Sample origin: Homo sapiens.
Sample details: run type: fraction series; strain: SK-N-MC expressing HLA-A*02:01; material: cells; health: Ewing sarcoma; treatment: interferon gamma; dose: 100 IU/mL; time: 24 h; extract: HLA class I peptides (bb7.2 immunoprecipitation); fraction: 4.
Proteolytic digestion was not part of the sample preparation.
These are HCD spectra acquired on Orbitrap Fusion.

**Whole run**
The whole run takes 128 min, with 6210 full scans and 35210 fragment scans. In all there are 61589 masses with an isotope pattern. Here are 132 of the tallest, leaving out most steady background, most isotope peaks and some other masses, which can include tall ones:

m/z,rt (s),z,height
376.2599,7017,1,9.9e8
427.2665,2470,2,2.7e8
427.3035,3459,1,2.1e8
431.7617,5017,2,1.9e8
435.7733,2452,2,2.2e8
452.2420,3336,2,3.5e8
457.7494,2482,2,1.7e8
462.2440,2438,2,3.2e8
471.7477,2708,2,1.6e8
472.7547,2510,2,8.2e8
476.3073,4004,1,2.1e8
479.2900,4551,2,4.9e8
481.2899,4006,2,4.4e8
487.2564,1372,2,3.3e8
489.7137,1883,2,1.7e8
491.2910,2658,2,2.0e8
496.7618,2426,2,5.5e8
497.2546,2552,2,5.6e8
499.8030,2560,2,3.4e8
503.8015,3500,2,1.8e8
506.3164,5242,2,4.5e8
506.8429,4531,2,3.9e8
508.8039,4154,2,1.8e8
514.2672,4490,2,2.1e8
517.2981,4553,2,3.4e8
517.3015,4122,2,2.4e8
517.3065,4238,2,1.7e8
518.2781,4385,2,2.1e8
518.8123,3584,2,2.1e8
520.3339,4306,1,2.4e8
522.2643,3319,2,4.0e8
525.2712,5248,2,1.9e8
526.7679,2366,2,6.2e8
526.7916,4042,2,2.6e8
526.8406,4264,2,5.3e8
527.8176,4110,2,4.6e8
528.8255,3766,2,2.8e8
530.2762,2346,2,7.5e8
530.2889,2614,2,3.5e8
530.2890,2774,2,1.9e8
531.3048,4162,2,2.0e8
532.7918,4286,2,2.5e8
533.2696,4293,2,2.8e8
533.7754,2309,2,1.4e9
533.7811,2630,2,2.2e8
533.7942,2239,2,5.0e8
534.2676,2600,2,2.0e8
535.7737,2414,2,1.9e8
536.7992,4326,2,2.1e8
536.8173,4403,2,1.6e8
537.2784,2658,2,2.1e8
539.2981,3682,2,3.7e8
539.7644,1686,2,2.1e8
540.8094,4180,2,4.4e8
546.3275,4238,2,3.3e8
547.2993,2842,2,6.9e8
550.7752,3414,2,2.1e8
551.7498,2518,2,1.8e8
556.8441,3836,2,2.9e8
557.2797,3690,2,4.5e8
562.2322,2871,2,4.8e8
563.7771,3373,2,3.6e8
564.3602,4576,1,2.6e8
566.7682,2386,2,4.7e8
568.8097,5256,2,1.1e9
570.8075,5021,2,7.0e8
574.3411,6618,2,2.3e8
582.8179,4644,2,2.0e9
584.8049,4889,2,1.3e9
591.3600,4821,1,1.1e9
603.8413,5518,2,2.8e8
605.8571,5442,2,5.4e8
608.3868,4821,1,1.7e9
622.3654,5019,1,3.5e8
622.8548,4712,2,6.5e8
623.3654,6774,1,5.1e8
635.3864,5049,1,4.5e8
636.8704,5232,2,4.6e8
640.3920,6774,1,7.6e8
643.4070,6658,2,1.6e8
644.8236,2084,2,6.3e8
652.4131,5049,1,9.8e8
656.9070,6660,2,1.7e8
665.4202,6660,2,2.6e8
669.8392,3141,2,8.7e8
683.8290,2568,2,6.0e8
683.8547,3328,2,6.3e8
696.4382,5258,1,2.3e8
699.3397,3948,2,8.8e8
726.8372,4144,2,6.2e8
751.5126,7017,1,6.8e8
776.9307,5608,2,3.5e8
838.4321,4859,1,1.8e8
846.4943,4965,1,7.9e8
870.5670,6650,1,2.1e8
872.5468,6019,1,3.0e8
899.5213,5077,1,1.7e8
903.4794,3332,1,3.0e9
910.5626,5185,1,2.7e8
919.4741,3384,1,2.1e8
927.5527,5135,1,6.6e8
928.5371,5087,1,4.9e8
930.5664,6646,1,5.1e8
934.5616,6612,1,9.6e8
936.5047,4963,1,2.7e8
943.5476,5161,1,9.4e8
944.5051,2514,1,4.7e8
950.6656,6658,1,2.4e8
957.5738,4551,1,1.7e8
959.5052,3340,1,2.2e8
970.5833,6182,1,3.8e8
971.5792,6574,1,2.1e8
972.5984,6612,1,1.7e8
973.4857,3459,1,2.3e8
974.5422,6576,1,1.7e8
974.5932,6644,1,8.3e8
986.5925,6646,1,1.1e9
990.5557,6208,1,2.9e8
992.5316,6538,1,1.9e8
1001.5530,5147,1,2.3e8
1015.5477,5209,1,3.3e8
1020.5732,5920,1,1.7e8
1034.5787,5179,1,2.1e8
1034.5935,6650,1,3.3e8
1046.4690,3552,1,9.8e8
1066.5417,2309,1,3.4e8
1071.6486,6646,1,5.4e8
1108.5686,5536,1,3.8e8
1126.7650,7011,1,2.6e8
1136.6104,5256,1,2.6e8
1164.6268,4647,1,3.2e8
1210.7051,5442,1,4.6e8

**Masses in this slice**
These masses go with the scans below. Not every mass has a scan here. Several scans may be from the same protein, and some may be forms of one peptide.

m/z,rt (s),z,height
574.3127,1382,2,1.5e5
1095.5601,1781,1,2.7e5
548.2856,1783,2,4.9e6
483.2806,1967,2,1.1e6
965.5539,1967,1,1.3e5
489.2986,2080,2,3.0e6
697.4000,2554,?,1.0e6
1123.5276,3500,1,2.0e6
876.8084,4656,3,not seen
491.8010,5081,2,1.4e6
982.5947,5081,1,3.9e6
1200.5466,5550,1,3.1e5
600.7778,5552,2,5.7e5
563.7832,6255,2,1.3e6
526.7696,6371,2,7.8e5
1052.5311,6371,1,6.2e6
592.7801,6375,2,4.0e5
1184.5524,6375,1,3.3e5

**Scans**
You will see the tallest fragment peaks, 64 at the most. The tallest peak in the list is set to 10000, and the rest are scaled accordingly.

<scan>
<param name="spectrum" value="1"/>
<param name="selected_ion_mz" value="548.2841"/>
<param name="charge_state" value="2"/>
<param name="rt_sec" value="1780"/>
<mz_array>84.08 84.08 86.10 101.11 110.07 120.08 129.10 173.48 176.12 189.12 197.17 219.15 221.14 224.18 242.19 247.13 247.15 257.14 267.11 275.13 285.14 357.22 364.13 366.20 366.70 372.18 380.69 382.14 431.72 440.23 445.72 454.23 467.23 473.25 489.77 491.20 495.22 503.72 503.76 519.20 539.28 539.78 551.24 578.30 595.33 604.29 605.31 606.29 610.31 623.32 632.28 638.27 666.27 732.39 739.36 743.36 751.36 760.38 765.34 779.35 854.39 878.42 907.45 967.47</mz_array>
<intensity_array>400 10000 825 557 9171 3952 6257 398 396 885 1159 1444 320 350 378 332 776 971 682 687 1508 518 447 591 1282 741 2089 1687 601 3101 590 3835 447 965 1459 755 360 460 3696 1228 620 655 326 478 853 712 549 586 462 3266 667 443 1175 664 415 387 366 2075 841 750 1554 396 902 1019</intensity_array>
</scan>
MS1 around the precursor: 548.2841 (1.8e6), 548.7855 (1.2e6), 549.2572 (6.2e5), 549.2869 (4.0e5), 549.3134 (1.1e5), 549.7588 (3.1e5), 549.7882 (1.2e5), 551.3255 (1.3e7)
Match: KIDEHHFVA, confident
Protein: L-aminoadipate-semialdehyde dehydrogenase-phosphopantetheinyl transferase (AASDHPPT, Q9NRN7)
Explained peaks: y2 +VA 189.12, y4 +HF 473.25, y5 +H 610.31, y6 +E 739.36, y7 +D 854.39, y8 +I 967.47, b2 +KI 242.19, b3 +D 357.22, b5 +EH 623.32, b6 +H 760.38, b6 2+ 380.69, b7 +F 907.45, b7 2+ 454.23, b8 2+ +V 503.76, b2-H2O 224.18, b5-H2O 605.31, b5-NH3 606.29, b6-NH3 743.36, b6-NH3 2+ 372.18, b7-NH3 2+ 445.72, a1 101.11, a5 595.33, a6 732.39, precursor-H2O 2+ 539.28, precursor-NH3 2+ 539.78, int. FV-CO 219.15, int. HH-CO 247.13, int. FV 247.15, int. HF-CO 257.14, int. EH 267.11, int. HH 275.13, int. HF 285.14, int. DEH-H2O 364.13, int. DEH 382.14, int. IDEH 495.22, int. DEHH 519.20, int. EHHF 551.24, Imm-K-NH3 84.08, Imm-L/I 86.10, Imm-H 110.07, Imm-F 120.08

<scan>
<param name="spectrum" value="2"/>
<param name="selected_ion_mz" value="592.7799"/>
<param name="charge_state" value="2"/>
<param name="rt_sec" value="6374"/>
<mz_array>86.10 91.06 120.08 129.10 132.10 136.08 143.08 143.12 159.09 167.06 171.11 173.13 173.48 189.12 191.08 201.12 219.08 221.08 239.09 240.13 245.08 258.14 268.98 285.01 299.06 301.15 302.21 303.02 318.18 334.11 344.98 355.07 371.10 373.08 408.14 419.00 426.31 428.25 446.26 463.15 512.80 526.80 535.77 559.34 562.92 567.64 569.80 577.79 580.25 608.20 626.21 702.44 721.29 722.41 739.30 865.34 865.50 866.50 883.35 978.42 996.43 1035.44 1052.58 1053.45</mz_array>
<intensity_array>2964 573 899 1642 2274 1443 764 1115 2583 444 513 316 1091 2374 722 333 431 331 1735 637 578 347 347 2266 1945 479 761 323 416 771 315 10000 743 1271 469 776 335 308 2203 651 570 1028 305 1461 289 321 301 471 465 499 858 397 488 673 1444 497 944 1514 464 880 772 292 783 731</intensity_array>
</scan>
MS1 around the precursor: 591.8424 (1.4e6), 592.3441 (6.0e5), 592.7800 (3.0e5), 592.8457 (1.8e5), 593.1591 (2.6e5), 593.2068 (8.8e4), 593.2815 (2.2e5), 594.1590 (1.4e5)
Match: SMDEYLGSLGL, confident
Protein: UDP-N-acetylglucosamine transferase subunit ALG13 (ALG13, Q9NP73)
Explained peaks: y1 +L 132.10, y2 +G 189.12, y3 +L 302.21, y5 +GS 446.26, y6 +L 559.34, y7 +Y 722.41, b2 +SM 219.08, b3 +D 334.11, b4 +E 463.15, b5 +Y 626.21, b6 +L 739.30, b8 +GS 883.35, b9 +L 996.43, b10 +G 1053.45, y2-H2O 171.11, y5-H2O 428.25, b5-H2O 608.20, b6-H2O 721.29, b8-H2O 865.34, b9-H2O 978.42, b10-H2O 1035.44, a2 191.08, int. LGS-H2O 240.13, int. LGS 258.14, int. DEY 408.14, Imm-L/I 86.10, Imm-Y 136.08

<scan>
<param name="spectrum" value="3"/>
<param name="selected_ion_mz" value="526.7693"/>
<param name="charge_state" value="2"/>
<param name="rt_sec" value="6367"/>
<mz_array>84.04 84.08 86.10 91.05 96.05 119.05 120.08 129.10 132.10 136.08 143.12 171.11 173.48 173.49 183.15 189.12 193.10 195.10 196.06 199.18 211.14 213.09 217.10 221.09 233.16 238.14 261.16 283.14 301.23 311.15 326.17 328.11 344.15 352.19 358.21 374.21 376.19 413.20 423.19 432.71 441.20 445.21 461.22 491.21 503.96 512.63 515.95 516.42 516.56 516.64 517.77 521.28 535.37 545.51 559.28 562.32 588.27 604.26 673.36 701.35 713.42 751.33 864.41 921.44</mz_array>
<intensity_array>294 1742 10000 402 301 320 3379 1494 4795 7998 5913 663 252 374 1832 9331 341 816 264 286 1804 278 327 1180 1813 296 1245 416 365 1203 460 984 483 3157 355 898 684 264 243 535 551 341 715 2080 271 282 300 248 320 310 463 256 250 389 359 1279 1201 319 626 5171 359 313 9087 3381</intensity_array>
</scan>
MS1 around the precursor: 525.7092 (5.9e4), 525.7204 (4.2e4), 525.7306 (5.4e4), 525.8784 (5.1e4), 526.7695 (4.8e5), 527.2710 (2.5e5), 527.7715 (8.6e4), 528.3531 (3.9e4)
Match: FLDDPLYGI, confident
Protein: Fibrous sheath-interacting protein 1 (FSIP1, Q8NA03)
Explained peaks: y1 +I 132.10, y2 +G 189.12, y3 +Y 352.19, y5 +PL 562.32, b2 +FL 261.16, b3 +D 376.19, b4 +D 491.21, b5 +P 588.27, b6 +L 701.35, b7 +Y 864.41, b8 +G 921.44, y2-H2O 171.11, a2 233.16, a6 673.36, precursor-H2O 2+ 517.77, int. PL-CO 183.15, int. YG-CO 193.10, int. PL 211.14, int. DP 213.09, int. YG 221.09, int. DPL 326.17, int. DDP 328.11, int. LDD 344.15, int. PLY 374.21, int. LDDP 441.20, Imm-L/I 86.10, Imm-F 120.08, Imm-Y 136.08

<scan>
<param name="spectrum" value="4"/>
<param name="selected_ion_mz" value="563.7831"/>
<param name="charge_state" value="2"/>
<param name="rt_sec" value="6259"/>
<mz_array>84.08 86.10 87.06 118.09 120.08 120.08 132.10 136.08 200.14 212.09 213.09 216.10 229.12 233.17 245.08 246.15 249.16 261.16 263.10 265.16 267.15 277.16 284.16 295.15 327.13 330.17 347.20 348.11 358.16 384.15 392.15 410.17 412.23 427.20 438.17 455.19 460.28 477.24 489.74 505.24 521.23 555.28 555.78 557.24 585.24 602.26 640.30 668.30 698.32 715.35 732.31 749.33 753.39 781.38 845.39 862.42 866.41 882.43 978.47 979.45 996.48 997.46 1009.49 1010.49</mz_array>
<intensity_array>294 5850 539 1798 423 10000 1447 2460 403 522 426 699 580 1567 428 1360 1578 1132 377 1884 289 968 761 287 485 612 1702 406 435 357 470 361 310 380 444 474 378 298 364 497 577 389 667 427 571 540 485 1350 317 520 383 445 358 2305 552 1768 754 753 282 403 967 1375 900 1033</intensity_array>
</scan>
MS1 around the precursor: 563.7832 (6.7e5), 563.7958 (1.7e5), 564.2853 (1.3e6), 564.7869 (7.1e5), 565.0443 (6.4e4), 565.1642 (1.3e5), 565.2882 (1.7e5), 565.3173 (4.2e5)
Match: FLPDNGAFFV, fairly confident
Protein: Mechanosensitive cation channel TMEM63B (TMEM63B, Q5T3F8) (or a close relative)
Explained peaks: y1 +V 118.09, y2 +F 265.16, y3 +F 412.23, y8 866.41, b2 +FL 261.16, b7 715.35, b8 +F 862.42, b9 +F 1009.49, b7-NH3 698.32, b8-NH3 845.39, a2 233.17, int. PD 213.09, int. FF-CO 267.15, int. FF 295.15, int. PDN 327.13, int. PDNG 384.15, int. PDNGA 455.19, int. PDNGAF 602.26, Imm-L/I 86.10, Imm-N 87.06, Imm-F 120.08, b9 isotope 1010.49
Another precursor seems to contribute: YLEDFITNI/2 at m/z 564.28, with y1 132.10, y2 246.15, b2 277.16, y3 347.20, y4 460.28, b4 521.23, b5 668.30, b6 781.38, b7 882.43, b8 996.48

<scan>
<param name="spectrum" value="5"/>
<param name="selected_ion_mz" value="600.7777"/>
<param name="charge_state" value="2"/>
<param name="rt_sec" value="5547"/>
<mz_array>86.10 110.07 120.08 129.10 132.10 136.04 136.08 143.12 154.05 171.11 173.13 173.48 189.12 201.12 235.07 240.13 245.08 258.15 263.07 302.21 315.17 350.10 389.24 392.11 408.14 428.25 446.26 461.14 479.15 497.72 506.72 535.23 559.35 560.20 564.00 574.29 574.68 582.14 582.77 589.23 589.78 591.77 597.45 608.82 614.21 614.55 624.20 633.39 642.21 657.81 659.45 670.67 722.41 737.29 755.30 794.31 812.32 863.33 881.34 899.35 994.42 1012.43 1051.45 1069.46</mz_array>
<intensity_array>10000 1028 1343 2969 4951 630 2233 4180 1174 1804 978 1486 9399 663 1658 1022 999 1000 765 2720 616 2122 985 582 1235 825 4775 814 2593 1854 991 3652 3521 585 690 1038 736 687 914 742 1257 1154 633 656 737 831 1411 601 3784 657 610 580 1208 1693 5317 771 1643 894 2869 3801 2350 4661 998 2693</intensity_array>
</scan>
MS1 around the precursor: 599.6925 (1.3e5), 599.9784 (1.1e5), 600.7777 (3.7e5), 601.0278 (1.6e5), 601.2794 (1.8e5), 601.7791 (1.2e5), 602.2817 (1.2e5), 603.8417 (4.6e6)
Relative to scan 2, this peptide measures about 16.00 Da heavier. Shared peaks include scan 2's y1, y2, y3, y5, y6 and y7. Moved by the same mass: scan 2's b2 to 235.07, b3 to 350.10, b4 to 479.15, b5 to 642.21, b6 to 755.30.
Match: SM(ox)DEYLGSLGL, confident
Protein: UDP-N-acetylglucosamine transferase subunit ALG13 (ALG13, Q9NP73)
Explained peaks: y1 +L 132.10, y2 +G 189.12, y3 +L 302.21, y4 +S 389.24, y5 +G 446.26, y6 +L 559.35, y7 +Y 722.41, b2 +SM(ox) 235.07, b3 +D 350.10, b4 +E 479.15, b5 +Y 642.21, b6 +L 755.30, b7 +G 812.32, b8 +S 899.35, b9 +L 1012.43, b10 +G 1069.46, y2-H2O 171.11, y5-H2O 428.25, b4-H2O 461.14, b5-H2O 624.20, b6-H2O 737.29, b7-H2O 794.31, b8-H2O 881.34, b9-H2O 994.42, b10-H2O 1051.45, a5 614.21, precursor-H2O 2+ 591.77, int. SL-CO 173.13, int. SL 201.12, int. LGS-H2O 240.13, int. DE 245.08, int. LGS 258.15, int. M(ox)D 263.07, int. GSLG 315.17, int. M(ox)DE 392.11, int. DEY 408.14, Imm-L/I 86.10, Imm-Y 136.08

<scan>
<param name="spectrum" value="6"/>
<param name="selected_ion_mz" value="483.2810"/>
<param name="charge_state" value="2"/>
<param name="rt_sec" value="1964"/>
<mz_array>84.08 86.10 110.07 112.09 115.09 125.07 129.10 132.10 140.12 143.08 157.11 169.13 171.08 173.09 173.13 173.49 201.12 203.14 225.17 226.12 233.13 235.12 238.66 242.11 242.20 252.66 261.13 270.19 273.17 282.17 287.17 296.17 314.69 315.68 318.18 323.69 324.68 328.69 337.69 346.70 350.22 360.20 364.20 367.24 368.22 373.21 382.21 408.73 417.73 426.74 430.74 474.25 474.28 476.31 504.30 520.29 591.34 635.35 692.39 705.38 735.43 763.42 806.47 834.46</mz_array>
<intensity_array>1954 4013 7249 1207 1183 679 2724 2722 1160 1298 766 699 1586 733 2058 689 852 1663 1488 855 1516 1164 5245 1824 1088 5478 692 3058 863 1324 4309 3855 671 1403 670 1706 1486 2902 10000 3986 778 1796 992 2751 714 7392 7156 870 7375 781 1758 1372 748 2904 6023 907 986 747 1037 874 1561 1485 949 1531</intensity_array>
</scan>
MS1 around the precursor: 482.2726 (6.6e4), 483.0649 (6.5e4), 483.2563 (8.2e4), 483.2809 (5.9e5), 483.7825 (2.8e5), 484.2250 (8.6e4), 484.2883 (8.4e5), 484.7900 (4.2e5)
Match: RLPHSTAAL, confident
Protein: Peroxisomal leader peptide-processing protease (TYSND1, Q2T9J0)
Explained peaks: y1 +L 132.10, y2 +A 203.14, b2 +RL 270.19, b3 +P 367.24, b4 +H 504.30, b4 2+ 252.66, b5 +S 591.34, b5 2+ 296.17, b6 +T 692.39, b6 2+ 346.70, b7 +A 763.42, b7 2+ 382.21, b8 +A 834.46, b8 2+ 417.73, b3-NH3 350.22, b5-H2O 2+ 287.17, b6-H2O 2+ 337.69, b7-H2O 2+ 373.21, b8-H2O 2+ 408.73, a2 242.20, a4 476.31, a7 735.43, a8 806.47, precursor-H2O 2+ 474.28, int. AA-CO 115.09, int. AA 143.08, int. TA 173.09, int. PH 235.12, Imm-L/I 86.10, Imm-H 110.07, Imm-R-NH3 112.09

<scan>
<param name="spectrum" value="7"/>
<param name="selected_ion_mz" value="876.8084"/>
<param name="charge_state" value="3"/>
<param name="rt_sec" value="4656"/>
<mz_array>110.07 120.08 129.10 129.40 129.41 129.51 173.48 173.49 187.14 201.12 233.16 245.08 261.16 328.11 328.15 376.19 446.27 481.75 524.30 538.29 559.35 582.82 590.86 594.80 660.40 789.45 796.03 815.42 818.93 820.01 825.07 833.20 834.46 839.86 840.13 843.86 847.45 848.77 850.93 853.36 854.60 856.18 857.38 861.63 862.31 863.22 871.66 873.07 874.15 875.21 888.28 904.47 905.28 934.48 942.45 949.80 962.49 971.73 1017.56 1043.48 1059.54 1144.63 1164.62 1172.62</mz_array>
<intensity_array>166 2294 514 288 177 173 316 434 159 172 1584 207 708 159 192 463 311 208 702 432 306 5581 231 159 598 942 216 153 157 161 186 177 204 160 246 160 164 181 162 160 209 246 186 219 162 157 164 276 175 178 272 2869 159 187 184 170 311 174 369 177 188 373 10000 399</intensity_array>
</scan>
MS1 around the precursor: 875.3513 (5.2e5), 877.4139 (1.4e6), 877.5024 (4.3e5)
Match: none found

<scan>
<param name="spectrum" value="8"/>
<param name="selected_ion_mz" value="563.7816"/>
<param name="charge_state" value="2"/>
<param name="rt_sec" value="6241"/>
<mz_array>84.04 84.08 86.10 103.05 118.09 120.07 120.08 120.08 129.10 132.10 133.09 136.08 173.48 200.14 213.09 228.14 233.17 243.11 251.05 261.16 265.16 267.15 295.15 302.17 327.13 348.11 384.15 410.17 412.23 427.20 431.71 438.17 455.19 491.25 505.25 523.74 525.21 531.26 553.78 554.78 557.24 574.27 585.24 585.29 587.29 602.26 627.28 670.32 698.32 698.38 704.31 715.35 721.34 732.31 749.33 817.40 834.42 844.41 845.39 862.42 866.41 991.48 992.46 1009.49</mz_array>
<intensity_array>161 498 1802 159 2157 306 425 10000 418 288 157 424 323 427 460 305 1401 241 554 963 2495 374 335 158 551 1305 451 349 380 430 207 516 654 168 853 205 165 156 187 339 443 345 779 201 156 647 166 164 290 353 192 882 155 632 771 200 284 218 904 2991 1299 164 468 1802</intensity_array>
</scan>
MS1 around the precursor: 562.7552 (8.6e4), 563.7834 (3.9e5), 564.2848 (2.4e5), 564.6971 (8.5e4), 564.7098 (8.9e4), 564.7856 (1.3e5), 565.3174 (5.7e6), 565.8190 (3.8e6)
The same precursor as scan 4 and at about the same time. Recurring here: that scan's b2, b7, b8, b9, y1, y2, y3 and y8.
Match: FLPDNGAFFV, confident
Protein: Mechanosensitive cation channel TMEM63B (TMEM63B, Q5T3F8) (or a close relative)
Explained peaks: y1 +V 118.09, y2 +F 265.16, y3 +F 412.23, y8 866.41, b2 +FL 261.16, b5 +PDN 587.29, b7 +GA 715.35, b8 +F 862.42, b9 +F 1009.49, b6-NH3 627.28, b7-NH3 698.32, b8-H2O 844.41, b8-NH3 845.39, b9-H2O 991.48, b9-NH3 992.46, a2 233.17, a8 834.42, precursor-H2O 2+ 554.78, int. PD 213.09, int. NGA 243.11, int. FF-CO 267.15, int. FF 295.15, int. PDN 327.13, int. PDNG 384.15, int. PDNGA 455.19, int. PDNGAF 602.26, Imm-L/I 86.10, Imm-F 120.08

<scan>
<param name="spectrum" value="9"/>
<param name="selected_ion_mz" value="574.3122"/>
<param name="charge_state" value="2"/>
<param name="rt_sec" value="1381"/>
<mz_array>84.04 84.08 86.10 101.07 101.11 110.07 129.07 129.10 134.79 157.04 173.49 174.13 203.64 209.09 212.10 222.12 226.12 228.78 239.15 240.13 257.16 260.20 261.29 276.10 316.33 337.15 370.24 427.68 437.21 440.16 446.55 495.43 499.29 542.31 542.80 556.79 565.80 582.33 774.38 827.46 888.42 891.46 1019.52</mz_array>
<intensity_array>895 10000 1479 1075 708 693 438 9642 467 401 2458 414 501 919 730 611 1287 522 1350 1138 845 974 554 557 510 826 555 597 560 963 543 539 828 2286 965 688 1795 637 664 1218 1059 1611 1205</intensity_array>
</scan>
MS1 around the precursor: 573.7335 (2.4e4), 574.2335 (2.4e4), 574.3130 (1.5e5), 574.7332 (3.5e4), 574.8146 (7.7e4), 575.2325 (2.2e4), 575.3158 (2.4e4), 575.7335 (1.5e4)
Match: KQLEM(ox)QNKL, confident
Protein: Kinesin-like protein KIF23 (KIF23, Q02241)
Explained peaks: y2 +KL 260.20, y7 891.46, y8 +Q 1019.52, b2 +KQ 257.16, b3 +L 370.24, b4 +E 499.29, b6 +M(ox)Q 774.38, b7 +N 888.42, y7-CH4SO 827.46, b2-H2O 239.15, b2-NH3 240.13, b5-CH4SO 582.33, a1 101.11, precursor-CH4SO 2+ 542.31, precursor-NH3 2+ 565.80, Imm-E-H2O 84.04, Imm-K-NH3 84.08, Imm-L/I 86.10, Imm-Q 101.07

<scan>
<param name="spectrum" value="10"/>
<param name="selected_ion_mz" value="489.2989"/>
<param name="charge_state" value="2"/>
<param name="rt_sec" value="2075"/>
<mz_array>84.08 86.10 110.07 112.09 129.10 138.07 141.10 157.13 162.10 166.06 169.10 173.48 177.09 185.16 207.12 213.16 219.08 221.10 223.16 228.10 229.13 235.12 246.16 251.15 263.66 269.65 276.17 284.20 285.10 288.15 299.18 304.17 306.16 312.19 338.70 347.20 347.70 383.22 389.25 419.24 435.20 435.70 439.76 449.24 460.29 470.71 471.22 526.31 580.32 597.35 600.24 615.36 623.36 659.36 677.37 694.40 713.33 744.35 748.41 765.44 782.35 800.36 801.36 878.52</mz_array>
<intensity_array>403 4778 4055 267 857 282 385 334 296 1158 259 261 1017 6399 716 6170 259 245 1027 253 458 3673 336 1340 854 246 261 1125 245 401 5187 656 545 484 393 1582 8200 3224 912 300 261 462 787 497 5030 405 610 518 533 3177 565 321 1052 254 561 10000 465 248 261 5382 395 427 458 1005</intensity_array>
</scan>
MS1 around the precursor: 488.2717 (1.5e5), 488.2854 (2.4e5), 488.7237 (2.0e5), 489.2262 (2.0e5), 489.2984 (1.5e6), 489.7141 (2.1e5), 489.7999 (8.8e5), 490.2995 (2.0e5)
Match: VLAPHLTRA, confident
Protein: 60 kDa heat shock protein, mitochondrial (HSPD1, P10809)
Explained peaks: y2 +RA 246.16, y3 +T 347.20, y4 +L 460.29, y5 +H 597.35, y5 2+ 299.18, y6 +P 694.40, y6 2+ 347.70, y7 +A 765.44, y7 2+ 383.22, y8 +L 878.52, y8 2+ 439.76, b2 +VL 213.16, b3 +A 284.20, y2-NH3 229.13, y5-NH3 580.32, y6-NH3 677.37, y6-H2O 2+ 338.70, y7-NH3 748.41, a2 185.16, int. AP-CO 141.10, int. AP 169.10, int. PH-CO 207.12, int. HL-CO 223.16, int. PH 235.12, int. HL 251.15, int. APH 306.16, int. LAPH 419.24, Imm-L/I 86.10, Imm-H 110.07, Imm-R-NH3 112.09

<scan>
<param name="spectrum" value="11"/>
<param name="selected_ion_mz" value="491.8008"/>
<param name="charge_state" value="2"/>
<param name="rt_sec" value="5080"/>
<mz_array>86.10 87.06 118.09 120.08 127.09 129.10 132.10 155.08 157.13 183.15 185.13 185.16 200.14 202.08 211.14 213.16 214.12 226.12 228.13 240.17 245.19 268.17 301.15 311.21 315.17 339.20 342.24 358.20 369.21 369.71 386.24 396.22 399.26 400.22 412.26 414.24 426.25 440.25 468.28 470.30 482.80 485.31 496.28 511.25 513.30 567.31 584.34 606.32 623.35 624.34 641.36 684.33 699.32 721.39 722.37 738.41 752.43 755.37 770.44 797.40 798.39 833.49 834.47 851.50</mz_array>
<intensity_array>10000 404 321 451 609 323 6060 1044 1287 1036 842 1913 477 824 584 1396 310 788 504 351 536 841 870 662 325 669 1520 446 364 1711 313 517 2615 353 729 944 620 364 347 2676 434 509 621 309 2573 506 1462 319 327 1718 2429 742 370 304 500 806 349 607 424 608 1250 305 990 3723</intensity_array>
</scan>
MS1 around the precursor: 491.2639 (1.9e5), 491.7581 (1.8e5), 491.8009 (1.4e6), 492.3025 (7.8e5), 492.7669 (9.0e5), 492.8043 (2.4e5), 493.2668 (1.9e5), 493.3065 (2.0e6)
Match: VLSNVAGPLL, confident
Protein: Peroxisomal leader peptide-processing protease (TYSND1, Q2T9J0)
Explained peaks: y1 +L 132.10, y2 +L 245.19, y3 +P 342.24, y4 +G 399.26, y5 +A 470.30, y8 +SNV 770.44, b2 +VL 213.16, b4 +SN 414.24, b5 +V 513.30, b6 +A 584.34, b7 +G 641.36, b8 +P 738.41, b9 +L 851.50, y8-H2O 752.43, b4-H2O 396.22, b5-NH3 496.28, b6-NH3 567.31, b7-H2O 623.35, b7-NH3 624.34, b8-NH3 721.39, b9-H2O 833.49, b9-NH3 834.47, a2 185.16, a4 386.24, a5 485.31, precursor-H2O 2+ 482.80, int. GP-CO 127.09, int. GP 155.08, int. PL-CO 183.15, int. SN 202.08, int. PL 211.14, int. NV 214.12, int. AGP 226.12, int. VAG 228.13, int. GPL 268.17, int. SNV 301.15, int. LSN 315.17, int. AGPL 339.20, Imm-L/I 86.10, Imm-N 87.06

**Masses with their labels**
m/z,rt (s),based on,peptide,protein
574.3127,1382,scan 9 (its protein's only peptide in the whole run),KQLEM(ox)QNKL,KIF23 (rests on one peptide)
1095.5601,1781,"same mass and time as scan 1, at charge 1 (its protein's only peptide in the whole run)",KIDEHHFVA,AASDHPPT (rests on one peptide)
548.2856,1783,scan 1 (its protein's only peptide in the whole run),KIDEHHFVA,AASDHPPT (rests on one peptide)
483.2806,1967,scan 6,RLPHSTAAL,TYSND1
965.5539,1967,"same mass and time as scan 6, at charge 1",RLPHSTAAL,TYSND1
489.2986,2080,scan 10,VLAPHLTRA,HSPD1
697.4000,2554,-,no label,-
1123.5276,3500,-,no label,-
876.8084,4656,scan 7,no label,-
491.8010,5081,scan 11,VLSNVAGPLL,TYSND1
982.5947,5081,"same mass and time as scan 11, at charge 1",VLSNVAGPLL,TYSND1
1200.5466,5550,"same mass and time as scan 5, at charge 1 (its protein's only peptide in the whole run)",SM(ox)DEYLGSLGL,ALG13 (rests on one peptide)
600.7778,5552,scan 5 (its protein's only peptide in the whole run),SM(ox)DEYLGSLGL,ALG13 (rests on one peptide)
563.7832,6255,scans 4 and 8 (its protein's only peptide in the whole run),FLPDNGAFFV,TMEM63B (or a close relative) (rests on one peptide)
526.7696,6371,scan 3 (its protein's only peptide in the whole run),FLDDPLYGI,FSIP1 (rests on one peptide)
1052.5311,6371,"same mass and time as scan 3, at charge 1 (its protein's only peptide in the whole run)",FLDDPLYGI,FSIP1 (rests on one peptide)
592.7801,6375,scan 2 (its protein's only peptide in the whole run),SMDEYLGSLGL,ALG13 (rests on one peptide)
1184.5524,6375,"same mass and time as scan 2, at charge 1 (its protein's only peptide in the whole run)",SMDEYLGSLGL,ALG13 (rests on one peptide)

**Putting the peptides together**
- Scans 6 and 11: 2 peptides of Peroxisomal leader peptide-processing protease (TYSND1, Q2T9J0). These scans cover residues 242-251 and 312-320 of its 566 residues.